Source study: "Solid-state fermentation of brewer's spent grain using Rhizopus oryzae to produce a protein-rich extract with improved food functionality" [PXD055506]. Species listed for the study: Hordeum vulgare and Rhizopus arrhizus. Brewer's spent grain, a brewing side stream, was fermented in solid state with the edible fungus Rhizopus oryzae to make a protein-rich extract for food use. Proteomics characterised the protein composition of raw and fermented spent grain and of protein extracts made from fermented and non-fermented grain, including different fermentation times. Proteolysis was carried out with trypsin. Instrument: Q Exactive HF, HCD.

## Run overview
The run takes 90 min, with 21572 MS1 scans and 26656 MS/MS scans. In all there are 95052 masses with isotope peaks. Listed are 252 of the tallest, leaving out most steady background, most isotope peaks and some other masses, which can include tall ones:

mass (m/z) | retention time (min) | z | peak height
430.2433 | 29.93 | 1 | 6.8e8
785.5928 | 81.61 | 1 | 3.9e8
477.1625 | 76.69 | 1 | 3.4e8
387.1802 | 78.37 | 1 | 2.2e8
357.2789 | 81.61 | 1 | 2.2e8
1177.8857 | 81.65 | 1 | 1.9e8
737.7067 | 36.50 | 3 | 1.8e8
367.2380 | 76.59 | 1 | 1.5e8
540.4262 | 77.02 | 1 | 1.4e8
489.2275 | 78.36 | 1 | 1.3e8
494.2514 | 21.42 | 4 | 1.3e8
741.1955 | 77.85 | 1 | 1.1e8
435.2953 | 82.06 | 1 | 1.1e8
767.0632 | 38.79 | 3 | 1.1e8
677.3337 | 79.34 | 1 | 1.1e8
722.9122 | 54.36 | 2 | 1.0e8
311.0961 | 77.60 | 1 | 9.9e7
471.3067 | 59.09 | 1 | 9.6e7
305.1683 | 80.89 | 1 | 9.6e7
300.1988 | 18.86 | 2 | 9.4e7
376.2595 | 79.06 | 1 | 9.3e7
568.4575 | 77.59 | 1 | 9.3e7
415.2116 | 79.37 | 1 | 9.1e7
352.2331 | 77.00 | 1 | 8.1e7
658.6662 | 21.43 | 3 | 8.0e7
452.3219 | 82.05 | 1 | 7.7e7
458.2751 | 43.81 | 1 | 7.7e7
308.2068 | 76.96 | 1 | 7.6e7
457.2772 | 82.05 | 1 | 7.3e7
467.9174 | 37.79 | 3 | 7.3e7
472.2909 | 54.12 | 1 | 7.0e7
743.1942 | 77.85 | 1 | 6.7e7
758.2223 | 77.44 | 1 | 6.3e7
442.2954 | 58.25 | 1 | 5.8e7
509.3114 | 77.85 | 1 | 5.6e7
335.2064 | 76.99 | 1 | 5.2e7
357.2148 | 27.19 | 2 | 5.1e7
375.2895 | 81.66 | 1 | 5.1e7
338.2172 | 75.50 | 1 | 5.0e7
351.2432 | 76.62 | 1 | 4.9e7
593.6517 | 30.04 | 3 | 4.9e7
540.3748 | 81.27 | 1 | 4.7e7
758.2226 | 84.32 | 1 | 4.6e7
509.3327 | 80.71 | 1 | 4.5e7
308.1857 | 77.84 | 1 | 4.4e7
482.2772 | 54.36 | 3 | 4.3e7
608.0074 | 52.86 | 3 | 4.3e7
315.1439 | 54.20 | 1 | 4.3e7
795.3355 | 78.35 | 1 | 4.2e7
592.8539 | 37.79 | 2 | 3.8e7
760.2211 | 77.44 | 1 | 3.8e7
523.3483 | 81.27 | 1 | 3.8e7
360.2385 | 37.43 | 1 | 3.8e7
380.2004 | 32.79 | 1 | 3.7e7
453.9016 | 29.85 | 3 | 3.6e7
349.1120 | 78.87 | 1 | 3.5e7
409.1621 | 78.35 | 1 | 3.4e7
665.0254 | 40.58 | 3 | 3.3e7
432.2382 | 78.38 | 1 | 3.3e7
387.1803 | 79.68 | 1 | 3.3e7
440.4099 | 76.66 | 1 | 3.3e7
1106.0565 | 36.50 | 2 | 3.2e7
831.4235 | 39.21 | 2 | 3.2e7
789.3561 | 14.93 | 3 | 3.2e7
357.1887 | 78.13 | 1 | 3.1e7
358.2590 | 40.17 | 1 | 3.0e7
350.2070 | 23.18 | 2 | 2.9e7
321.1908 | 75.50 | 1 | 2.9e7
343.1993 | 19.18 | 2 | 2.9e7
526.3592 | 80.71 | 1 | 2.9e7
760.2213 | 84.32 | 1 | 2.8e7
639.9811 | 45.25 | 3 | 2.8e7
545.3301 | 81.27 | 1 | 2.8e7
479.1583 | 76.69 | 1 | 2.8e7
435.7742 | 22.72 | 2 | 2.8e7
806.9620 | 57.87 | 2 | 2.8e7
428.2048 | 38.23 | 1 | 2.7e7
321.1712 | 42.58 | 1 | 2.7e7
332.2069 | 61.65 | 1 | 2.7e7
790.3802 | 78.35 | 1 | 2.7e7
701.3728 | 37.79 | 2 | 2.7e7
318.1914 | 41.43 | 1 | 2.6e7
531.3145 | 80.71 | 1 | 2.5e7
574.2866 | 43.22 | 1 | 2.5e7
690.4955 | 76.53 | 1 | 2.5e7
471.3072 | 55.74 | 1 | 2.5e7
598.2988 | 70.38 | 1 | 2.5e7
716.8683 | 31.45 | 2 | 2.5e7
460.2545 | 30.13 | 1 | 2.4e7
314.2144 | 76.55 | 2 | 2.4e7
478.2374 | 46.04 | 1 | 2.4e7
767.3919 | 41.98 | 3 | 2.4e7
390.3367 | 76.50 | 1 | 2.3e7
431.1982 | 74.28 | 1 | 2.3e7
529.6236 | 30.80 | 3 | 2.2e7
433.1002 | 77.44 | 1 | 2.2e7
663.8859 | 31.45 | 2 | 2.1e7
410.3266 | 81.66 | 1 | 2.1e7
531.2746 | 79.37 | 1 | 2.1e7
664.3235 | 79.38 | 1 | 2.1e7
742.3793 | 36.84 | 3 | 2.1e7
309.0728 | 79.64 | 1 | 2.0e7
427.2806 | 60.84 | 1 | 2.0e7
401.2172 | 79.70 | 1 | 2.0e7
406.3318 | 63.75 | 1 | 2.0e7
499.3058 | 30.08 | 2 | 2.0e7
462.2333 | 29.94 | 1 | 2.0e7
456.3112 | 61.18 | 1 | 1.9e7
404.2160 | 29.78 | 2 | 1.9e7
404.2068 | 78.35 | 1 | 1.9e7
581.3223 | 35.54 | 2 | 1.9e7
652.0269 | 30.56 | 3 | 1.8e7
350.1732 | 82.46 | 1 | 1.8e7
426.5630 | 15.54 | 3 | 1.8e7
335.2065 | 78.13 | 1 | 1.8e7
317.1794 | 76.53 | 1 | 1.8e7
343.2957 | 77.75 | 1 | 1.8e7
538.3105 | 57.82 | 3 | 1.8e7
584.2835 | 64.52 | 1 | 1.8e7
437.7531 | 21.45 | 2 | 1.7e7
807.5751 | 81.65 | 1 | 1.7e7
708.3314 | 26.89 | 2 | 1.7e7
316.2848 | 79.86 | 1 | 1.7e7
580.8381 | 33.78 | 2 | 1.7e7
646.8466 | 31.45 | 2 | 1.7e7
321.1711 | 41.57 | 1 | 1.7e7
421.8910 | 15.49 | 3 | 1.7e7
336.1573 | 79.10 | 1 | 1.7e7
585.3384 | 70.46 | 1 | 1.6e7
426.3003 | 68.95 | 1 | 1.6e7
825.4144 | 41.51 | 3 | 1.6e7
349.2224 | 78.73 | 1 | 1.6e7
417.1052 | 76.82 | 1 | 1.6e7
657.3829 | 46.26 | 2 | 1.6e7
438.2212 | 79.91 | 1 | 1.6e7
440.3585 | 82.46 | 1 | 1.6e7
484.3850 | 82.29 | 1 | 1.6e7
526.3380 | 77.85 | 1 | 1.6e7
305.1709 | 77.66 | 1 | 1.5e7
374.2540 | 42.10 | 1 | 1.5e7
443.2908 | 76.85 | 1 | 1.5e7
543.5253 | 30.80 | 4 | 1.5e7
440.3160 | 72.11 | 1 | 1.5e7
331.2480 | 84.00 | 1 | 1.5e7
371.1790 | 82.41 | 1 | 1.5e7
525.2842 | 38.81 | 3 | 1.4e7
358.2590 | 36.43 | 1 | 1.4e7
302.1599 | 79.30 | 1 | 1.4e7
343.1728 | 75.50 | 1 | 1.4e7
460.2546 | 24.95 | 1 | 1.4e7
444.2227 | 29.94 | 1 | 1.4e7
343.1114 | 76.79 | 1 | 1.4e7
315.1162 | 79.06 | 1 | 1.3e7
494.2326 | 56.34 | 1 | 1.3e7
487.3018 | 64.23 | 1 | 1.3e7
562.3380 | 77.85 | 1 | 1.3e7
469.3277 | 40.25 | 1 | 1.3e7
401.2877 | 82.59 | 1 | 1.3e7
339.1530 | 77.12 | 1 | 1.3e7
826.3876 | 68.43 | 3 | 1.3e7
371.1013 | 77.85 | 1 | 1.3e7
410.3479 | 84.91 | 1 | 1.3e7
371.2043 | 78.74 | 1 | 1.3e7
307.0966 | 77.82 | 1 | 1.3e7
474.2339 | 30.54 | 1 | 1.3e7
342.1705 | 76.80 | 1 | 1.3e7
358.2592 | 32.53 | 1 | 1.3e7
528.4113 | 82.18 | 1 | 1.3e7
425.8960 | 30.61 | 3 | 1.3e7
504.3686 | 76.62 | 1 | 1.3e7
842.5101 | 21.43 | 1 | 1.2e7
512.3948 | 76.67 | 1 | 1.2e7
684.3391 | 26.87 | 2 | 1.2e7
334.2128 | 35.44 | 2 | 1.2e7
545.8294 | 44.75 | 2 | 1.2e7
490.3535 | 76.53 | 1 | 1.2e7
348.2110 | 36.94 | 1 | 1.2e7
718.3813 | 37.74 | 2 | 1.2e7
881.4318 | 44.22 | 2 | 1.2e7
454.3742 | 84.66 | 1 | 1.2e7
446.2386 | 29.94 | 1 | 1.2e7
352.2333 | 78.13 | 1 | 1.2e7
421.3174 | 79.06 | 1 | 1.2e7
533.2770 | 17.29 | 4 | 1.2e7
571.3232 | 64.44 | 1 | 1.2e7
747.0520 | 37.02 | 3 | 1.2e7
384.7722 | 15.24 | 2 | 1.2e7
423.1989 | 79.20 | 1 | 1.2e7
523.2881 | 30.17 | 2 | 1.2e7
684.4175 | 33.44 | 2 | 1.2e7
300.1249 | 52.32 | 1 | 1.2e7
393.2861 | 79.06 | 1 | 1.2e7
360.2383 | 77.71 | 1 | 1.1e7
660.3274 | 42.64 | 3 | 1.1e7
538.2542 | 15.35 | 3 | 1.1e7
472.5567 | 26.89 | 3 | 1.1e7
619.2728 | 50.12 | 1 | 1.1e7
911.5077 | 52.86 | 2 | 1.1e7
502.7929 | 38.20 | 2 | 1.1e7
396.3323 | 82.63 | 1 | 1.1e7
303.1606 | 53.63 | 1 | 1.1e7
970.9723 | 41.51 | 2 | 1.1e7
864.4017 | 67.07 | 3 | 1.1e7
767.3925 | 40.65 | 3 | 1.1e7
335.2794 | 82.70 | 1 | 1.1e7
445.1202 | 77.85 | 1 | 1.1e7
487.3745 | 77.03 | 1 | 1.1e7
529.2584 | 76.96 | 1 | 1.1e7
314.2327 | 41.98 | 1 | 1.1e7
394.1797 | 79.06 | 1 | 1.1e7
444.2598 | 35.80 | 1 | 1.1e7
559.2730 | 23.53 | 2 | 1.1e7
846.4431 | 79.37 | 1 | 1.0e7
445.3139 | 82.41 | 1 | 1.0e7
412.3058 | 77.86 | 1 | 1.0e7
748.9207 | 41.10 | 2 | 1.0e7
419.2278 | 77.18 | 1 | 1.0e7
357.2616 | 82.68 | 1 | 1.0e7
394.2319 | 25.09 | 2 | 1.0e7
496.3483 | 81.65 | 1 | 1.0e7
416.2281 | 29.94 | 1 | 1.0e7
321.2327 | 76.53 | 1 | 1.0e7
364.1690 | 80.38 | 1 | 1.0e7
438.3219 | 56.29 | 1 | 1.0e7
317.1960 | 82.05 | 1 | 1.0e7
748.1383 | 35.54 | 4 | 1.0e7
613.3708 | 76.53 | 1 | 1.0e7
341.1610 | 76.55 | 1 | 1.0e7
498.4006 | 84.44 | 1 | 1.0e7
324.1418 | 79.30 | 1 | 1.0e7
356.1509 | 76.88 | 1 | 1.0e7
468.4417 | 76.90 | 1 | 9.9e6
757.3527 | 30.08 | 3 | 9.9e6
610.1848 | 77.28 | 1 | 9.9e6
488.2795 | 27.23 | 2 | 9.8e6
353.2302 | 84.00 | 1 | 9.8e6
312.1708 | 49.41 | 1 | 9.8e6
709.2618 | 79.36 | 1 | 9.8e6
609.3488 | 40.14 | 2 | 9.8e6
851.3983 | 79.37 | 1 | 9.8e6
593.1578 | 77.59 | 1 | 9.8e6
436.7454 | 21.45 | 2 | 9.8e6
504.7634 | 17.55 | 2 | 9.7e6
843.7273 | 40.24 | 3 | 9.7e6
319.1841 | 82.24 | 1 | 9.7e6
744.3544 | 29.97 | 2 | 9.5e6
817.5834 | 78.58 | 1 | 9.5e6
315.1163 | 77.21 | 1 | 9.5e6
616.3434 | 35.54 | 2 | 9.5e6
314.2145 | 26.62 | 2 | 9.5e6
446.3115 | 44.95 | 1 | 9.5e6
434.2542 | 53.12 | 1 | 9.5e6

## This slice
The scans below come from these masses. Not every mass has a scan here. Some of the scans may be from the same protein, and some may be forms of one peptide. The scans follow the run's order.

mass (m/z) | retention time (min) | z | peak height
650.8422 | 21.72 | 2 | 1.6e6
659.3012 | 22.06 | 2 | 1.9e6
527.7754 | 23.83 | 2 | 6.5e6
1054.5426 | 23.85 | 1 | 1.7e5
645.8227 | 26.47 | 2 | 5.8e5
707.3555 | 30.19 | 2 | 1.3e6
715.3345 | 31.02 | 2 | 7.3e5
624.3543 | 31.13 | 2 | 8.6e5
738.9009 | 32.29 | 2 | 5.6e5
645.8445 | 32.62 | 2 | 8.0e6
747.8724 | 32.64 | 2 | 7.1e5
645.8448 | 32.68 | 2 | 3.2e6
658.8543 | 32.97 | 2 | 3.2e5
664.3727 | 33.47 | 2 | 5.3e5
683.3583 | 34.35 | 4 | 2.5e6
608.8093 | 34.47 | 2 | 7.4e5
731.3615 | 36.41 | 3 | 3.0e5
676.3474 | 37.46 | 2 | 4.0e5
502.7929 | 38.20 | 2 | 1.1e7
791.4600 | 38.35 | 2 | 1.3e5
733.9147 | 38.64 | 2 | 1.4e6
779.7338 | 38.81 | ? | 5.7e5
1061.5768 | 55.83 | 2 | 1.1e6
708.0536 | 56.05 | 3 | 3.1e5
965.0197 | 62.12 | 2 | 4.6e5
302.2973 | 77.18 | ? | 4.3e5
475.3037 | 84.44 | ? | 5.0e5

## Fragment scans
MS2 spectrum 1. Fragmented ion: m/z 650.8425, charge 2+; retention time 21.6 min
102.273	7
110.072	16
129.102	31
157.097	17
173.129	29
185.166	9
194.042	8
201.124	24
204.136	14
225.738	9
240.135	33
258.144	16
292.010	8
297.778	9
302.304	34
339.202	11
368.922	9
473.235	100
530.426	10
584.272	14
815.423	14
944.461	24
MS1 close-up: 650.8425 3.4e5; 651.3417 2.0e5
Candidate: GVTVETIQPGDGK, almost certain, 99%
What each peak is: 129.102 a2+, 157.097 b2+, 173.129 internal VT-CO, 201.124 internal VT, 204.136 y2+, 240.135 b3-H2O+, 258.144 b3+, 339.202 b4-H2O+, 473.235 y5+, 584.272 y6-NH3+, 815.423 y8+, 944.461 y9+

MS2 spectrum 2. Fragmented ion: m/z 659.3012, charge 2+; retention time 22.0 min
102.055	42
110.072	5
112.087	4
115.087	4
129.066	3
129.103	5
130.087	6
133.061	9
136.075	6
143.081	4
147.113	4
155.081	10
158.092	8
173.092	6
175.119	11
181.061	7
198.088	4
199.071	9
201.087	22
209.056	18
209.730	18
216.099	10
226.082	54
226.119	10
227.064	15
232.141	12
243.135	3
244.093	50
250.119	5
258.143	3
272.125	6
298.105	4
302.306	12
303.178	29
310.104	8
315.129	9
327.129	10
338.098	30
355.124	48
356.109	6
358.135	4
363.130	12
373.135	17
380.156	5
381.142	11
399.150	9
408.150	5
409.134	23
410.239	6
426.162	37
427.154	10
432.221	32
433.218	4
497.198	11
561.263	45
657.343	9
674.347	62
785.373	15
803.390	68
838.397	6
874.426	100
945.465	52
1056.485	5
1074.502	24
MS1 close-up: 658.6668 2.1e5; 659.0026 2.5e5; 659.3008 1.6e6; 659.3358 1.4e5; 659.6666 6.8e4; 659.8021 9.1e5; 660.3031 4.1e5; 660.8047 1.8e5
Candidate: ENEAAELEEAGR, almost certain, 99%
What each peak is: 102.055 a1+, 112.087 Imm-R-NH3, 115.087 internal AA-CO, 129.066 internal AG, 143.081 internal AA, 158.092 y1-NH3+, 173.092 internal EA-CO, 175.119 y1+, 201.087 internal EA, 216.099 a2+, 226.082 b2-H2O+, 227.064 b2-NH3+, 232.141 y2+, 243.135 internal EL, 244.093 b2+, 272.125 internal EAA, 303.178 y3+, 315.129 internal NEA, 355.124 b3-H2O+, 356.109 b3-NH3+, 373.135 b3+, 426.162 b4-H2O+, 432.221 y4+, 497.198 b5-H2O+, 561.263 y5+, 674.347 y6+, 785.373 y7-H2O+, 803.390 y7+, 874.426 y8+, 945.465 y9+, 1074.502 y10+

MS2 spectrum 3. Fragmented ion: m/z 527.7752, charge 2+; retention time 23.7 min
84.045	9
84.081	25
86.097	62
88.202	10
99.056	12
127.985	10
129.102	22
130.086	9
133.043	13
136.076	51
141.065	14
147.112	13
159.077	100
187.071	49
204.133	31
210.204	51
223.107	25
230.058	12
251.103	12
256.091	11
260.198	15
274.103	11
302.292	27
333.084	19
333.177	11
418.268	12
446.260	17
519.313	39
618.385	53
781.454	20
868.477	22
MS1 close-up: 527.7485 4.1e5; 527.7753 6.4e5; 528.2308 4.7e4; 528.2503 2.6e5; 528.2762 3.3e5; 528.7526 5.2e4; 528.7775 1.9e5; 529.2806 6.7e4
Candidate: DASYVTGTLK, almost certain, 99%
What each peak is: 84.081 Imm-K-NH3, 86.097 Imm-L/I, 129.102 y1-H2O+, 130.086 y1-NH3+, 136.076 Imm-Y, 147.112 y1+, 159.077 a2+, 187.071 b2+, 223.107 internal SY-CO, 251.103 internal SY, 256.091 b3-H2O+, 260.198 y2+, 274.103 b3+, 418.268 y4+, 519.313 y5+, 618.385 y6+, 781.454 y7+, 868.477 y8+

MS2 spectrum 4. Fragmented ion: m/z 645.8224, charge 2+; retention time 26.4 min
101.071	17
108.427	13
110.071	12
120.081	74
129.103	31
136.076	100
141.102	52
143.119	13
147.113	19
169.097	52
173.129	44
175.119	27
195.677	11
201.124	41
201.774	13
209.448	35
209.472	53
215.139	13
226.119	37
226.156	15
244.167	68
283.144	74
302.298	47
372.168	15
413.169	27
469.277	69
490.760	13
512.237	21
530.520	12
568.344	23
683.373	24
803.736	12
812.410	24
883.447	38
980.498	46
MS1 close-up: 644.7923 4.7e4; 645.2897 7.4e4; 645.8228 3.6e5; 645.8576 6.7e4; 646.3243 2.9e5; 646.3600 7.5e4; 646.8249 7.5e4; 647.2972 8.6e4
Candidate: FYPAEDVPQPK, almost certain, 99%
What each peak is: 101.071 Imm-Q, 120.081 Imm-F, 129.103 y1-H2O+, 136.076 Imm-Y, 141.102 internal PA-CO, 147.113 y1+, 169.097 internal PA, 226.119 internal PQ, 226.156 y2-H2O+, 244.167 y2+, 283.144 a2+, 413.169 internal PAED, 469.277 y4+, 490.760 y9++, 512.237 internal PAEDV, 568.344 y5+, 683.373 y6+, 812.410 y7+, 883.447 y8+, 980.498 y9+

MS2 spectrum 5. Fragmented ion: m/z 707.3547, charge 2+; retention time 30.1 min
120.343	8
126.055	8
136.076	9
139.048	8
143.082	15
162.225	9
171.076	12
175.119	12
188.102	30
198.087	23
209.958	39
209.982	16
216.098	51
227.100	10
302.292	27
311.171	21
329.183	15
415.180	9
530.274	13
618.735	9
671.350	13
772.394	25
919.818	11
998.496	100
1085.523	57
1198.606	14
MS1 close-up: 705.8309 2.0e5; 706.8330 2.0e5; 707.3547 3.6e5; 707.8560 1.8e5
Candidate: NTLSPETGYLYR, almost certain, 99%
What each peak is: 136.076 Imm-Y, 175.119 y1+, 188.102 a2+, 198.087 b2-H2O+, 216.098 b2+, 311.171 b3-H2O+, 329.183 b3+, 415.180 internal SPET, 671.350 y5+, 772.394 y6+, 998.496 y8+, 1085.523 y9+, 1198.606 y10+

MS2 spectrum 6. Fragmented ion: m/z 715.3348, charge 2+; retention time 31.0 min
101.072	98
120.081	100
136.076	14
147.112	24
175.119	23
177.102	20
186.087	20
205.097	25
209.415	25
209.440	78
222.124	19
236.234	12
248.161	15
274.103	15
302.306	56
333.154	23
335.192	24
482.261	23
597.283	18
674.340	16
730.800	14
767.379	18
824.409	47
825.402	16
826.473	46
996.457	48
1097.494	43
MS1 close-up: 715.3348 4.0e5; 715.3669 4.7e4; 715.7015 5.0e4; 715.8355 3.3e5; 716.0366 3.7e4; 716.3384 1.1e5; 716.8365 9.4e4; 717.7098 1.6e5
Candidate: FGQTGDGGLDFSTK, almost certain, 99%
What each peak is: 101.072 Imm-Q, 120.081 Imm-F, 147.112 y1+, 177.102 a2+, 186.087 internal GQ, 205.097 b2+, 248.161 y2+, 274.103 internal TGD, 333.154 b3+, 335.192 y3+, 482.261 y4+, 597.283 y5+, 767.379 y7+, 824.409 y8+, 996.457 y10+, 1097.494 y11+

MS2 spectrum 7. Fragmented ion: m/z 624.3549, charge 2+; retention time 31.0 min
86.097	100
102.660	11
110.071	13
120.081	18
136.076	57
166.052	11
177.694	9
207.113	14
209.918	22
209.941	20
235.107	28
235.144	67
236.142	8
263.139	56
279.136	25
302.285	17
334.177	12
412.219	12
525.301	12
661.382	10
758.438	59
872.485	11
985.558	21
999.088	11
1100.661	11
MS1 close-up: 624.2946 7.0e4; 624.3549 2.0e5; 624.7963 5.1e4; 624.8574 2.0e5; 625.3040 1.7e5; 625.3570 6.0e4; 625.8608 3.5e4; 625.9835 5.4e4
Candidate: YVINPSGGLISK, highly likely, 90%
What each peak is: 86.097 Imm-L/I, 136.076 Imm-Y, 235.144 a2+, 263.139 b2+, 412.219 internal INPS, 525.301 internal PSGGLI, 661.382 y7+, 758.438 y8+, 872.485 y9+, 985.558 y10+

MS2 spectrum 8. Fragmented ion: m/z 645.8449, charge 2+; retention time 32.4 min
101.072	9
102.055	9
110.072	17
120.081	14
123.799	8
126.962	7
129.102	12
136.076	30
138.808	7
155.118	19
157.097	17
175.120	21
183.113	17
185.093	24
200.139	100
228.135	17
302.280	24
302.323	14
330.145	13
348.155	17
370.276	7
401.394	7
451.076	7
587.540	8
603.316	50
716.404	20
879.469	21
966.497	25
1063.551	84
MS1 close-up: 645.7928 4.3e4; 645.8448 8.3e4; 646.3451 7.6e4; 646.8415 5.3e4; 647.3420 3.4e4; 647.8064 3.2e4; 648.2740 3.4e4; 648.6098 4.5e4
Candidate: NLPSYLGNSIGR, almost certain, 99%
What each peak is: 136.076 Imm-Y, 157.097 internal PS-CO, 175.120 y1+, 185.093 internal PS, 200.139 a2+, 228.135 b2+, 330.145 internal PSY-H2O, 348.155 internal PSY, 603.316 y6+, 716.404 y7+, 879.469 y8+, 966.497 y9+, 1063.551 y10+

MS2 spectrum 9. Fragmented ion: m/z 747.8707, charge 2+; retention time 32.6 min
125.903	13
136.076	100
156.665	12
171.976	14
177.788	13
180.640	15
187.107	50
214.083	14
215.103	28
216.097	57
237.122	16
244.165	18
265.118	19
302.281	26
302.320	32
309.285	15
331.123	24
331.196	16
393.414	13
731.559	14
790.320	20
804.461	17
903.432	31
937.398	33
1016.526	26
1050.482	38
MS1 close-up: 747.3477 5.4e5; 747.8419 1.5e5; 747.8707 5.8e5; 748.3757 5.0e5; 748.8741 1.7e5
Candidate: DVYTLEQVESSPK, highly likely, 90%
What each peak is: 136.076 Imm-Y, 187.107 a2+, 215.103 b2+, 237.122 internal YT-CO, 244.165 y2+, 265.118 internal YT, 331.196 y3+, 903.432 y8+, 1016.526 y9+

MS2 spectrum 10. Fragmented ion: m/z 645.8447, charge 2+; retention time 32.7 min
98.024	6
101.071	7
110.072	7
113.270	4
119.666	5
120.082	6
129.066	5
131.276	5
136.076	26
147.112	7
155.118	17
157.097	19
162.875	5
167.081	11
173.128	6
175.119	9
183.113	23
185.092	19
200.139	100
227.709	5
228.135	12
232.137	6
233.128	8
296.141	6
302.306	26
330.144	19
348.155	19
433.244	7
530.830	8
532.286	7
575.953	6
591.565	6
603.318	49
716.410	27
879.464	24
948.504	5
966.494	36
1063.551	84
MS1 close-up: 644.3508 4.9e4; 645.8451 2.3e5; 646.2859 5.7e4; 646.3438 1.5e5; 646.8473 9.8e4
The same precursor as scan 8 and at about the same time. Shared peaks include scan 8's b2+, y1+, y6+, y7+, y8+, y9+ and y10+.
Candidate: NLPSYLGNSIGR, almost certain, 99%
What each peak is: 136.076 Imm-Y, 157.097 internal PS-CO, 167.081 internal PS-H2O, 175.119 y1+, 185.092 internal PS, 200.139 a2+, 228.135 b2+, 232.137 y2+, 330.144 internal PSY-H2O, 348.155 internal PSY, 532.286 y10++, 603.318 y6+, 716.410 y7+, 879.464 y8+, 948.504 y9-H2O+, 966.494 y9+, 1063.551 y10+

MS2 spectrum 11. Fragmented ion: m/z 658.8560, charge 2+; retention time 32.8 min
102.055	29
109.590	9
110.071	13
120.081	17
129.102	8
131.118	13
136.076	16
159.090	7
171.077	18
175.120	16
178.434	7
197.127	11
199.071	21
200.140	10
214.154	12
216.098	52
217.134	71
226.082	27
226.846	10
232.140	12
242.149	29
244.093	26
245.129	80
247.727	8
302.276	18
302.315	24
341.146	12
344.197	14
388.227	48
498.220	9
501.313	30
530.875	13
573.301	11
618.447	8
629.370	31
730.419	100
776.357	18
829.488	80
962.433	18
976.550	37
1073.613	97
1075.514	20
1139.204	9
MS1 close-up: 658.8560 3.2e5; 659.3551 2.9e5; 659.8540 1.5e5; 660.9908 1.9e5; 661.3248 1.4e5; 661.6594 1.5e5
Candidate: NEPFVTQIGVGR, highly likely, 90%
What each peak is: 102.055 Imm-E, 120.081 Imm-F, 175.120 y1+, 214.154 internal QI-CO, 216.098 a2+, 217.134 internal PF-CO, 226.082 b2-H2O+, 232.140 y2+, 242.149 internal QI, 244.093 b2+, 245.129 internal PF, 341.146 b3+, 344.197 internal PFV, 388.227 y4+, 501.313 y5+, 573.301 internal PFVTQ, 629.370 y6+, 730.419 y7+, 829.488 y8+, 976.550 y9+, 1073.613 y10+

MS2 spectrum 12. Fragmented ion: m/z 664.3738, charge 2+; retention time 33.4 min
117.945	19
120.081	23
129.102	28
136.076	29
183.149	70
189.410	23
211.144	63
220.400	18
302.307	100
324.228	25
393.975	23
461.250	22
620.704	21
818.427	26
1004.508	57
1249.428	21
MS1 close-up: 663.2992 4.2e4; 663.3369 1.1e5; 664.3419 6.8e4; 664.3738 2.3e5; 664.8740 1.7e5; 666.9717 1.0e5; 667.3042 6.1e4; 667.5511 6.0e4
Candidate: LPIWNTQNTIK, highly likely, 85%
What each peak is: 129.102 y1-H2O+, 183.149 a2+, 211.144 b2+, 324.228 b3+, 818.427 y7+, 1004.508 y8+

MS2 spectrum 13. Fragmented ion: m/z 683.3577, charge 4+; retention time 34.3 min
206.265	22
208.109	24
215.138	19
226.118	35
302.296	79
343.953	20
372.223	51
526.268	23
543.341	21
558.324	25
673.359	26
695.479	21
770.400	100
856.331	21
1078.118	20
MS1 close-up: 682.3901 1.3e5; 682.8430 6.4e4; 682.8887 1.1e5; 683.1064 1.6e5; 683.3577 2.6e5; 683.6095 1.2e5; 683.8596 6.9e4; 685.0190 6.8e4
Candidate: QPFGIYVHPTHLTNSPGLPDVSPQK picked at isotope +1, about even, 60%
What each peak is: 208.109 b2-H2O+, 215.138 internal LT, 226.118 b2+, 372.223 y3+, 526.268 b5-NH3+, 558.324 y5+, 770.400 y7+

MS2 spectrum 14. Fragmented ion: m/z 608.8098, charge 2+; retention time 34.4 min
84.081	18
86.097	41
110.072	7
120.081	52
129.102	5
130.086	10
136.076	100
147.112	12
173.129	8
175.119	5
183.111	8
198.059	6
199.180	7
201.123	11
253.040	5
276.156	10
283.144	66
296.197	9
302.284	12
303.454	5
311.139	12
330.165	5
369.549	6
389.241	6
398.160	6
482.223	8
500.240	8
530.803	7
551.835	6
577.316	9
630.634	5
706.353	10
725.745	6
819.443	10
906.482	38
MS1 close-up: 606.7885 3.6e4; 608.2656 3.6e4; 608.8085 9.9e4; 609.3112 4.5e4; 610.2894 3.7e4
Candidate: YFSLESTIEK, almost certain, 99%
What each peak is: 84.081 Imm-K-NH3, 86.097 Imm-L/I, 120.081 Imm-F, 129.102 y1-H2O+, 130.086 y1-NH3+, 136.076 Imm-Y, 147.112 y1+, 173.129 internal SL-CO, 183.111 internal SL-H2O, 201.123 internal SL, 276.156 y2+, 283.144 a2+, 311.139 b2+, 330.165 internal SLE, 389.241 y3+, 577.316 y5+, 706.353 y6+, 819.443 y7+, 906.482 y8+

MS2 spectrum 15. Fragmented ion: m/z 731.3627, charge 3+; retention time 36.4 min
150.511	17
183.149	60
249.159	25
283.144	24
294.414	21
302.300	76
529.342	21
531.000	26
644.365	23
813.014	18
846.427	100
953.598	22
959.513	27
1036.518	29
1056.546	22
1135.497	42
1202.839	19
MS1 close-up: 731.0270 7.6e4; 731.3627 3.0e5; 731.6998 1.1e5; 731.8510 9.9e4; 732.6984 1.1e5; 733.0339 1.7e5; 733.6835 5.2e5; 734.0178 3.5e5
Candidate: YLSAHFETGEPISDDIIQR picked at isotope +1, highly likely, 90%
What each peak is: 249.159 a2+, 529.342 y4+, 644.365 y5+, 846.427 y7+, 959.513 y8+, 1056.546 y9+, 1135.497 b10+

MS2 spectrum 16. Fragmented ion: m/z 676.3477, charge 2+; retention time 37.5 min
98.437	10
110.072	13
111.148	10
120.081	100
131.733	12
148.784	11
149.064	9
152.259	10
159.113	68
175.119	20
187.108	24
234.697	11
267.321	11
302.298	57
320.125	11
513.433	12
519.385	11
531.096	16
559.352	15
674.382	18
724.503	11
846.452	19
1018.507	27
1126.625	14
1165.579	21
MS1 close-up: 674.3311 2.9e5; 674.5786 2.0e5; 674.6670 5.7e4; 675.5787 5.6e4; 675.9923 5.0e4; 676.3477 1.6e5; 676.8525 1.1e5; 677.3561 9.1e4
Candidate: SVFGDATDSAILR, almost certain, 99%
What each peak is: 120.081 Imm-F, 159.113 a2+, 175.119 y1+, 187.108 b2+, 320.125 internal FGD, 559.352 y5+, 674.382 y6+, 846.452 y8+, 1018.507 y10+, 1165.579 y11+

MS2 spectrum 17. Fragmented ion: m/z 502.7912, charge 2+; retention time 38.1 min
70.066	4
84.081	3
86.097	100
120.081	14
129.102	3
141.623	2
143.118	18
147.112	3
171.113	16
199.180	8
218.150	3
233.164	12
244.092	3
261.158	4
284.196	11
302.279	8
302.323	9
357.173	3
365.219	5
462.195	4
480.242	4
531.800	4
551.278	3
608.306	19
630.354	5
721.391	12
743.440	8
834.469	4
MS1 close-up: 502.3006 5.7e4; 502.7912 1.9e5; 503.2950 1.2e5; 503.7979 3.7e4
Candidate: GLLLGADFAK, almost certain, 99%
What each peak is: 84.081 Imm-K-NH3, 86.097 Imm-L/I, 120.081 Imm-F, 129.102 y1-H2O+, 143.118 a2+, 147.112 y1+, 171.113 b2+, 218.150 y2+, 244.092 internal GAD, 284.196 b3+, 365.219 y3+, 480.242 y4+, 551.278 y5+, 608.306 y6+, 721.391 y7+, 834.469 y8+

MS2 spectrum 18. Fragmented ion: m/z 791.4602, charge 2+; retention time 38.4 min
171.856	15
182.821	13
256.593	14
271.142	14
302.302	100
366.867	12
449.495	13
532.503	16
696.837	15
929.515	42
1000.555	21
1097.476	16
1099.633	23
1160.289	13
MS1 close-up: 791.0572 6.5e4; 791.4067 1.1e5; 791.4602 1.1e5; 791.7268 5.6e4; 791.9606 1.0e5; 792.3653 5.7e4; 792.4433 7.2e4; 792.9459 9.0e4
Candidate: AGAAVIVAPIAPYAAAR, highly likely, 90%
What each peak is: 271.142 b4+, 929.515 y9+, 1000.555 y10+, 1099.633 y11+

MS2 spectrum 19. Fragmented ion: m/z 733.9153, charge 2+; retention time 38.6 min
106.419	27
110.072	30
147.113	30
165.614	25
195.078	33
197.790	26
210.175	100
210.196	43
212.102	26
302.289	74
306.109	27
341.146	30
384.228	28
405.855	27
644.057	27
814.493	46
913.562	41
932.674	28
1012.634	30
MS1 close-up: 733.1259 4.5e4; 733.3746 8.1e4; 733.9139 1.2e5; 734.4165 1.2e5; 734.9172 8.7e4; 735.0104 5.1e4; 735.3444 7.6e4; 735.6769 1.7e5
Candidate: NPENVVLLEQAIK, almost certain, 99%
What each peak is: 147.113 y1+, 195.078 b2-NH3+, 212.102 b2+, 341.146 b3+, 814.493 y7+, 913.562 y8+, 1012.634 y9+

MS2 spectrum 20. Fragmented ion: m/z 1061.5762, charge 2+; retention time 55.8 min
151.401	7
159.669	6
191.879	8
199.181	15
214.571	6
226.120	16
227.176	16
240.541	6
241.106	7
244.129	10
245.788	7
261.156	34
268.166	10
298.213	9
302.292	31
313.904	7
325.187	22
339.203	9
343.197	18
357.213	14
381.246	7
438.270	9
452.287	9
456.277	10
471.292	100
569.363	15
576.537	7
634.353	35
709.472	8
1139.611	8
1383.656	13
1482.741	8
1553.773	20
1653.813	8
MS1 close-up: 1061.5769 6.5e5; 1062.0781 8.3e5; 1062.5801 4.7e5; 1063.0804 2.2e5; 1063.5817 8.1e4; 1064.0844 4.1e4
Candidate: ILATAVAVEDSFASLYPINK, highly likely, 90%
What each peak is: 199.181 a2+, 227.176 b2+, 244.129 y2-NH3+, 261.156 y2+, 298.213 b3+, 325.187 internal PIN, 343.197 internal ATAV, 357.213 y3-NH3+, 381.246 b4-H2O+, 452.287 b5-H2O+, 471.292 y4+, 569.363 b6+, 634.353 y5+, 1139.611 y10+, 1383.656 y12+, 1482.741 y13+, 1553.773 y14+

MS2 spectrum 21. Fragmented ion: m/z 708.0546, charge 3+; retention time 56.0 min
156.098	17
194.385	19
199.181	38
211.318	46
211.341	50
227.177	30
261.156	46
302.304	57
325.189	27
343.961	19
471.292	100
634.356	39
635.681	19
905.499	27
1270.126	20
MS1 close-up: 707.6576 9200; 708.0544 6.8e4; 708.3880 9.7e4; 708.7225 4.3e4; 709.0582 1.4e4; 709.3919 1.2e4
Same neutral mass as scan 20, at another charge and at about the same time. Shared peaks include scan 20's b2+, y2+, y4+ and y5+.
Candidate: ILATAVAVEDSFASLYPINK, highly likely, 90%
What each peak is: 199.181 a2+, 227.177 b2+, 261.156 y2+, 325.189 internal PIN, 471.292 y4+, 634.356 y5+, 905.499 y8+

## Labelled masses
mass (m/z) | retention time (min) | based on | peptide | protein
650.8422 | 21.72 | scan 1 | GVTVETIQPGDGK | peptidylprolyl isomerase (A0A9P6Y2V2)
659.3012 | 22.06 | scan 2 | ENEAAELEEAGR | RPS0
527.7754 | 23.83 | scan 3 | DASYVTGTLK | Glucoamylase 1 (P07683)
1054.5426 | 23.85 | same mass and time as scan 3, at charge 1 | DASYVTGTLK | Glucoamylase 1 (P07683)
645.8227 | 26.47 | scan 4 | FYPAEDVPQPK | 60S ribosomal protein L6 (A0A9P7BV97)
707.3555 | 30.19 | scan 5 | NTLSPETGYLYR | EXS domain-containing protein (A0A9P6Y908)
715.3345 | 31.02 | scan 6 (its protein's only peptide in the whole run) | FGQTGDGGLDFSTK | carboxypeptidase C (A0A9P7CH57) (rests on one peptide)
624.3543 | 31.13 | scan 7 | YVINPSGGLISK | propanoyl-CoA C-acyltransferase (A0A9P6YEF8)
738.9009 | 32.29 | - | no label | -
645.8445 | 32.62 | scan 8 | NLPSYLGNSIGR | Glucoamylase 1 (P07683)
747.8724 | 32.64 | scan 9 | DVYTLEQVESSPK | propanoyl-CoA C-acyltransferase (A0A9P6YEF8)
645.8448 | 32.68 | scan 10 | NLPSYLGNSIGR | Glucoamylase 1 (P07683)
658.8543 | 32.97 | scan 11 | NEPFVTQIGVGR | peptidylprolyl isomerase (A0A9P6Y2V2)
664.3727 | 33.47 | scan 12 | LPIWNTQNTIK | V-type proton ATPase subunit H (A0A9P7CCB8)
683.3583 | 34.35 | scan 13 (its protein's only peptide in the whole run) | QPFGIYVHPTHLTNSPGLPDVSPQK picked at isotope +1 (uncertain) | NodB homology domain-containing protein (A0A9P6YBP8), if the peptide is right (rests on one peptide)
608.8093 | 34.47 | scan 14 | YFSLESTIEK | EXS domain-containing protein (A0A9P6Y908)
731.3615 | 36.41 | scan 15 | YLSAHFETGEPISDDIIQR picked at isotope +1 | EXS domain-containing protein (A0A9P6Y908)
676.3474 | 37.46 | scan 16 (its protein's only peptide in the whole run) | SVFGDATDSAILR | Cation-transporting P-type ATPase N-terminal domain-containing protein (A0A9P6YAQ7) (rests on one peptide)
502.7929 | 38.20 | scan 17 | GLLLGADFAK | Glucoamylase 1 (P07683)
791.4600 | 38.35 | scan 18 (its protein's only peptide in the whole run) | AGAAVIVAPIAPYAAAR | MET3 (rests on one peptide)
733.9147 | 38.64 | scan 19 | NPENVVLLEQAIK | EXS domain-containing protein (A0A9P6Y908)
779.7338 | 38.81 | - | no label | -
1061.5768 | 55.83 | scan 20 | ILATAVAVEDSFASLYPINK | Glucoamylase 1 (P07683)
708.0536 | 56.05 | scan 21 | ILATAVAVEDSFASLYPINK | Glucoamylase 1 (P07683)
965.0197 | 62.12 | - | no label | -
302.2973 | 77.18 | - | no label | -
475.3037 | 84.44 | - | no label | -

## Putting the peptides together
- Scans 1 and 11: 2 peptides of peptidylprolyl isomerase (G6F51_010382, A0A9P6Y2V2). These scans cover residues 2-14 and 44-55 of its 108 residues.
- Scans 3, 8, 10, 17, 20 and 21: 4 peptides of Glucoamylase 1 (P07683). These scans cover residues 307-316, 355-364 and 437-468 of its 604 residues.
- Scans 5, 14, 15 and 19: 4 peptides of EXS domain-containing protein (G6F51_007306, A0A9P6Y908). These scans cover residues 233-245, 343-352, 507-525 and 619-630 of its 1039 residues.
- Scans 7 and 9: 2 peptides of propanoyl-CoA C-acyltransferase (G6F51_004964, A0A9P6YEF8). These scans cover residues 192-204 and 331-342 of its 438 residues.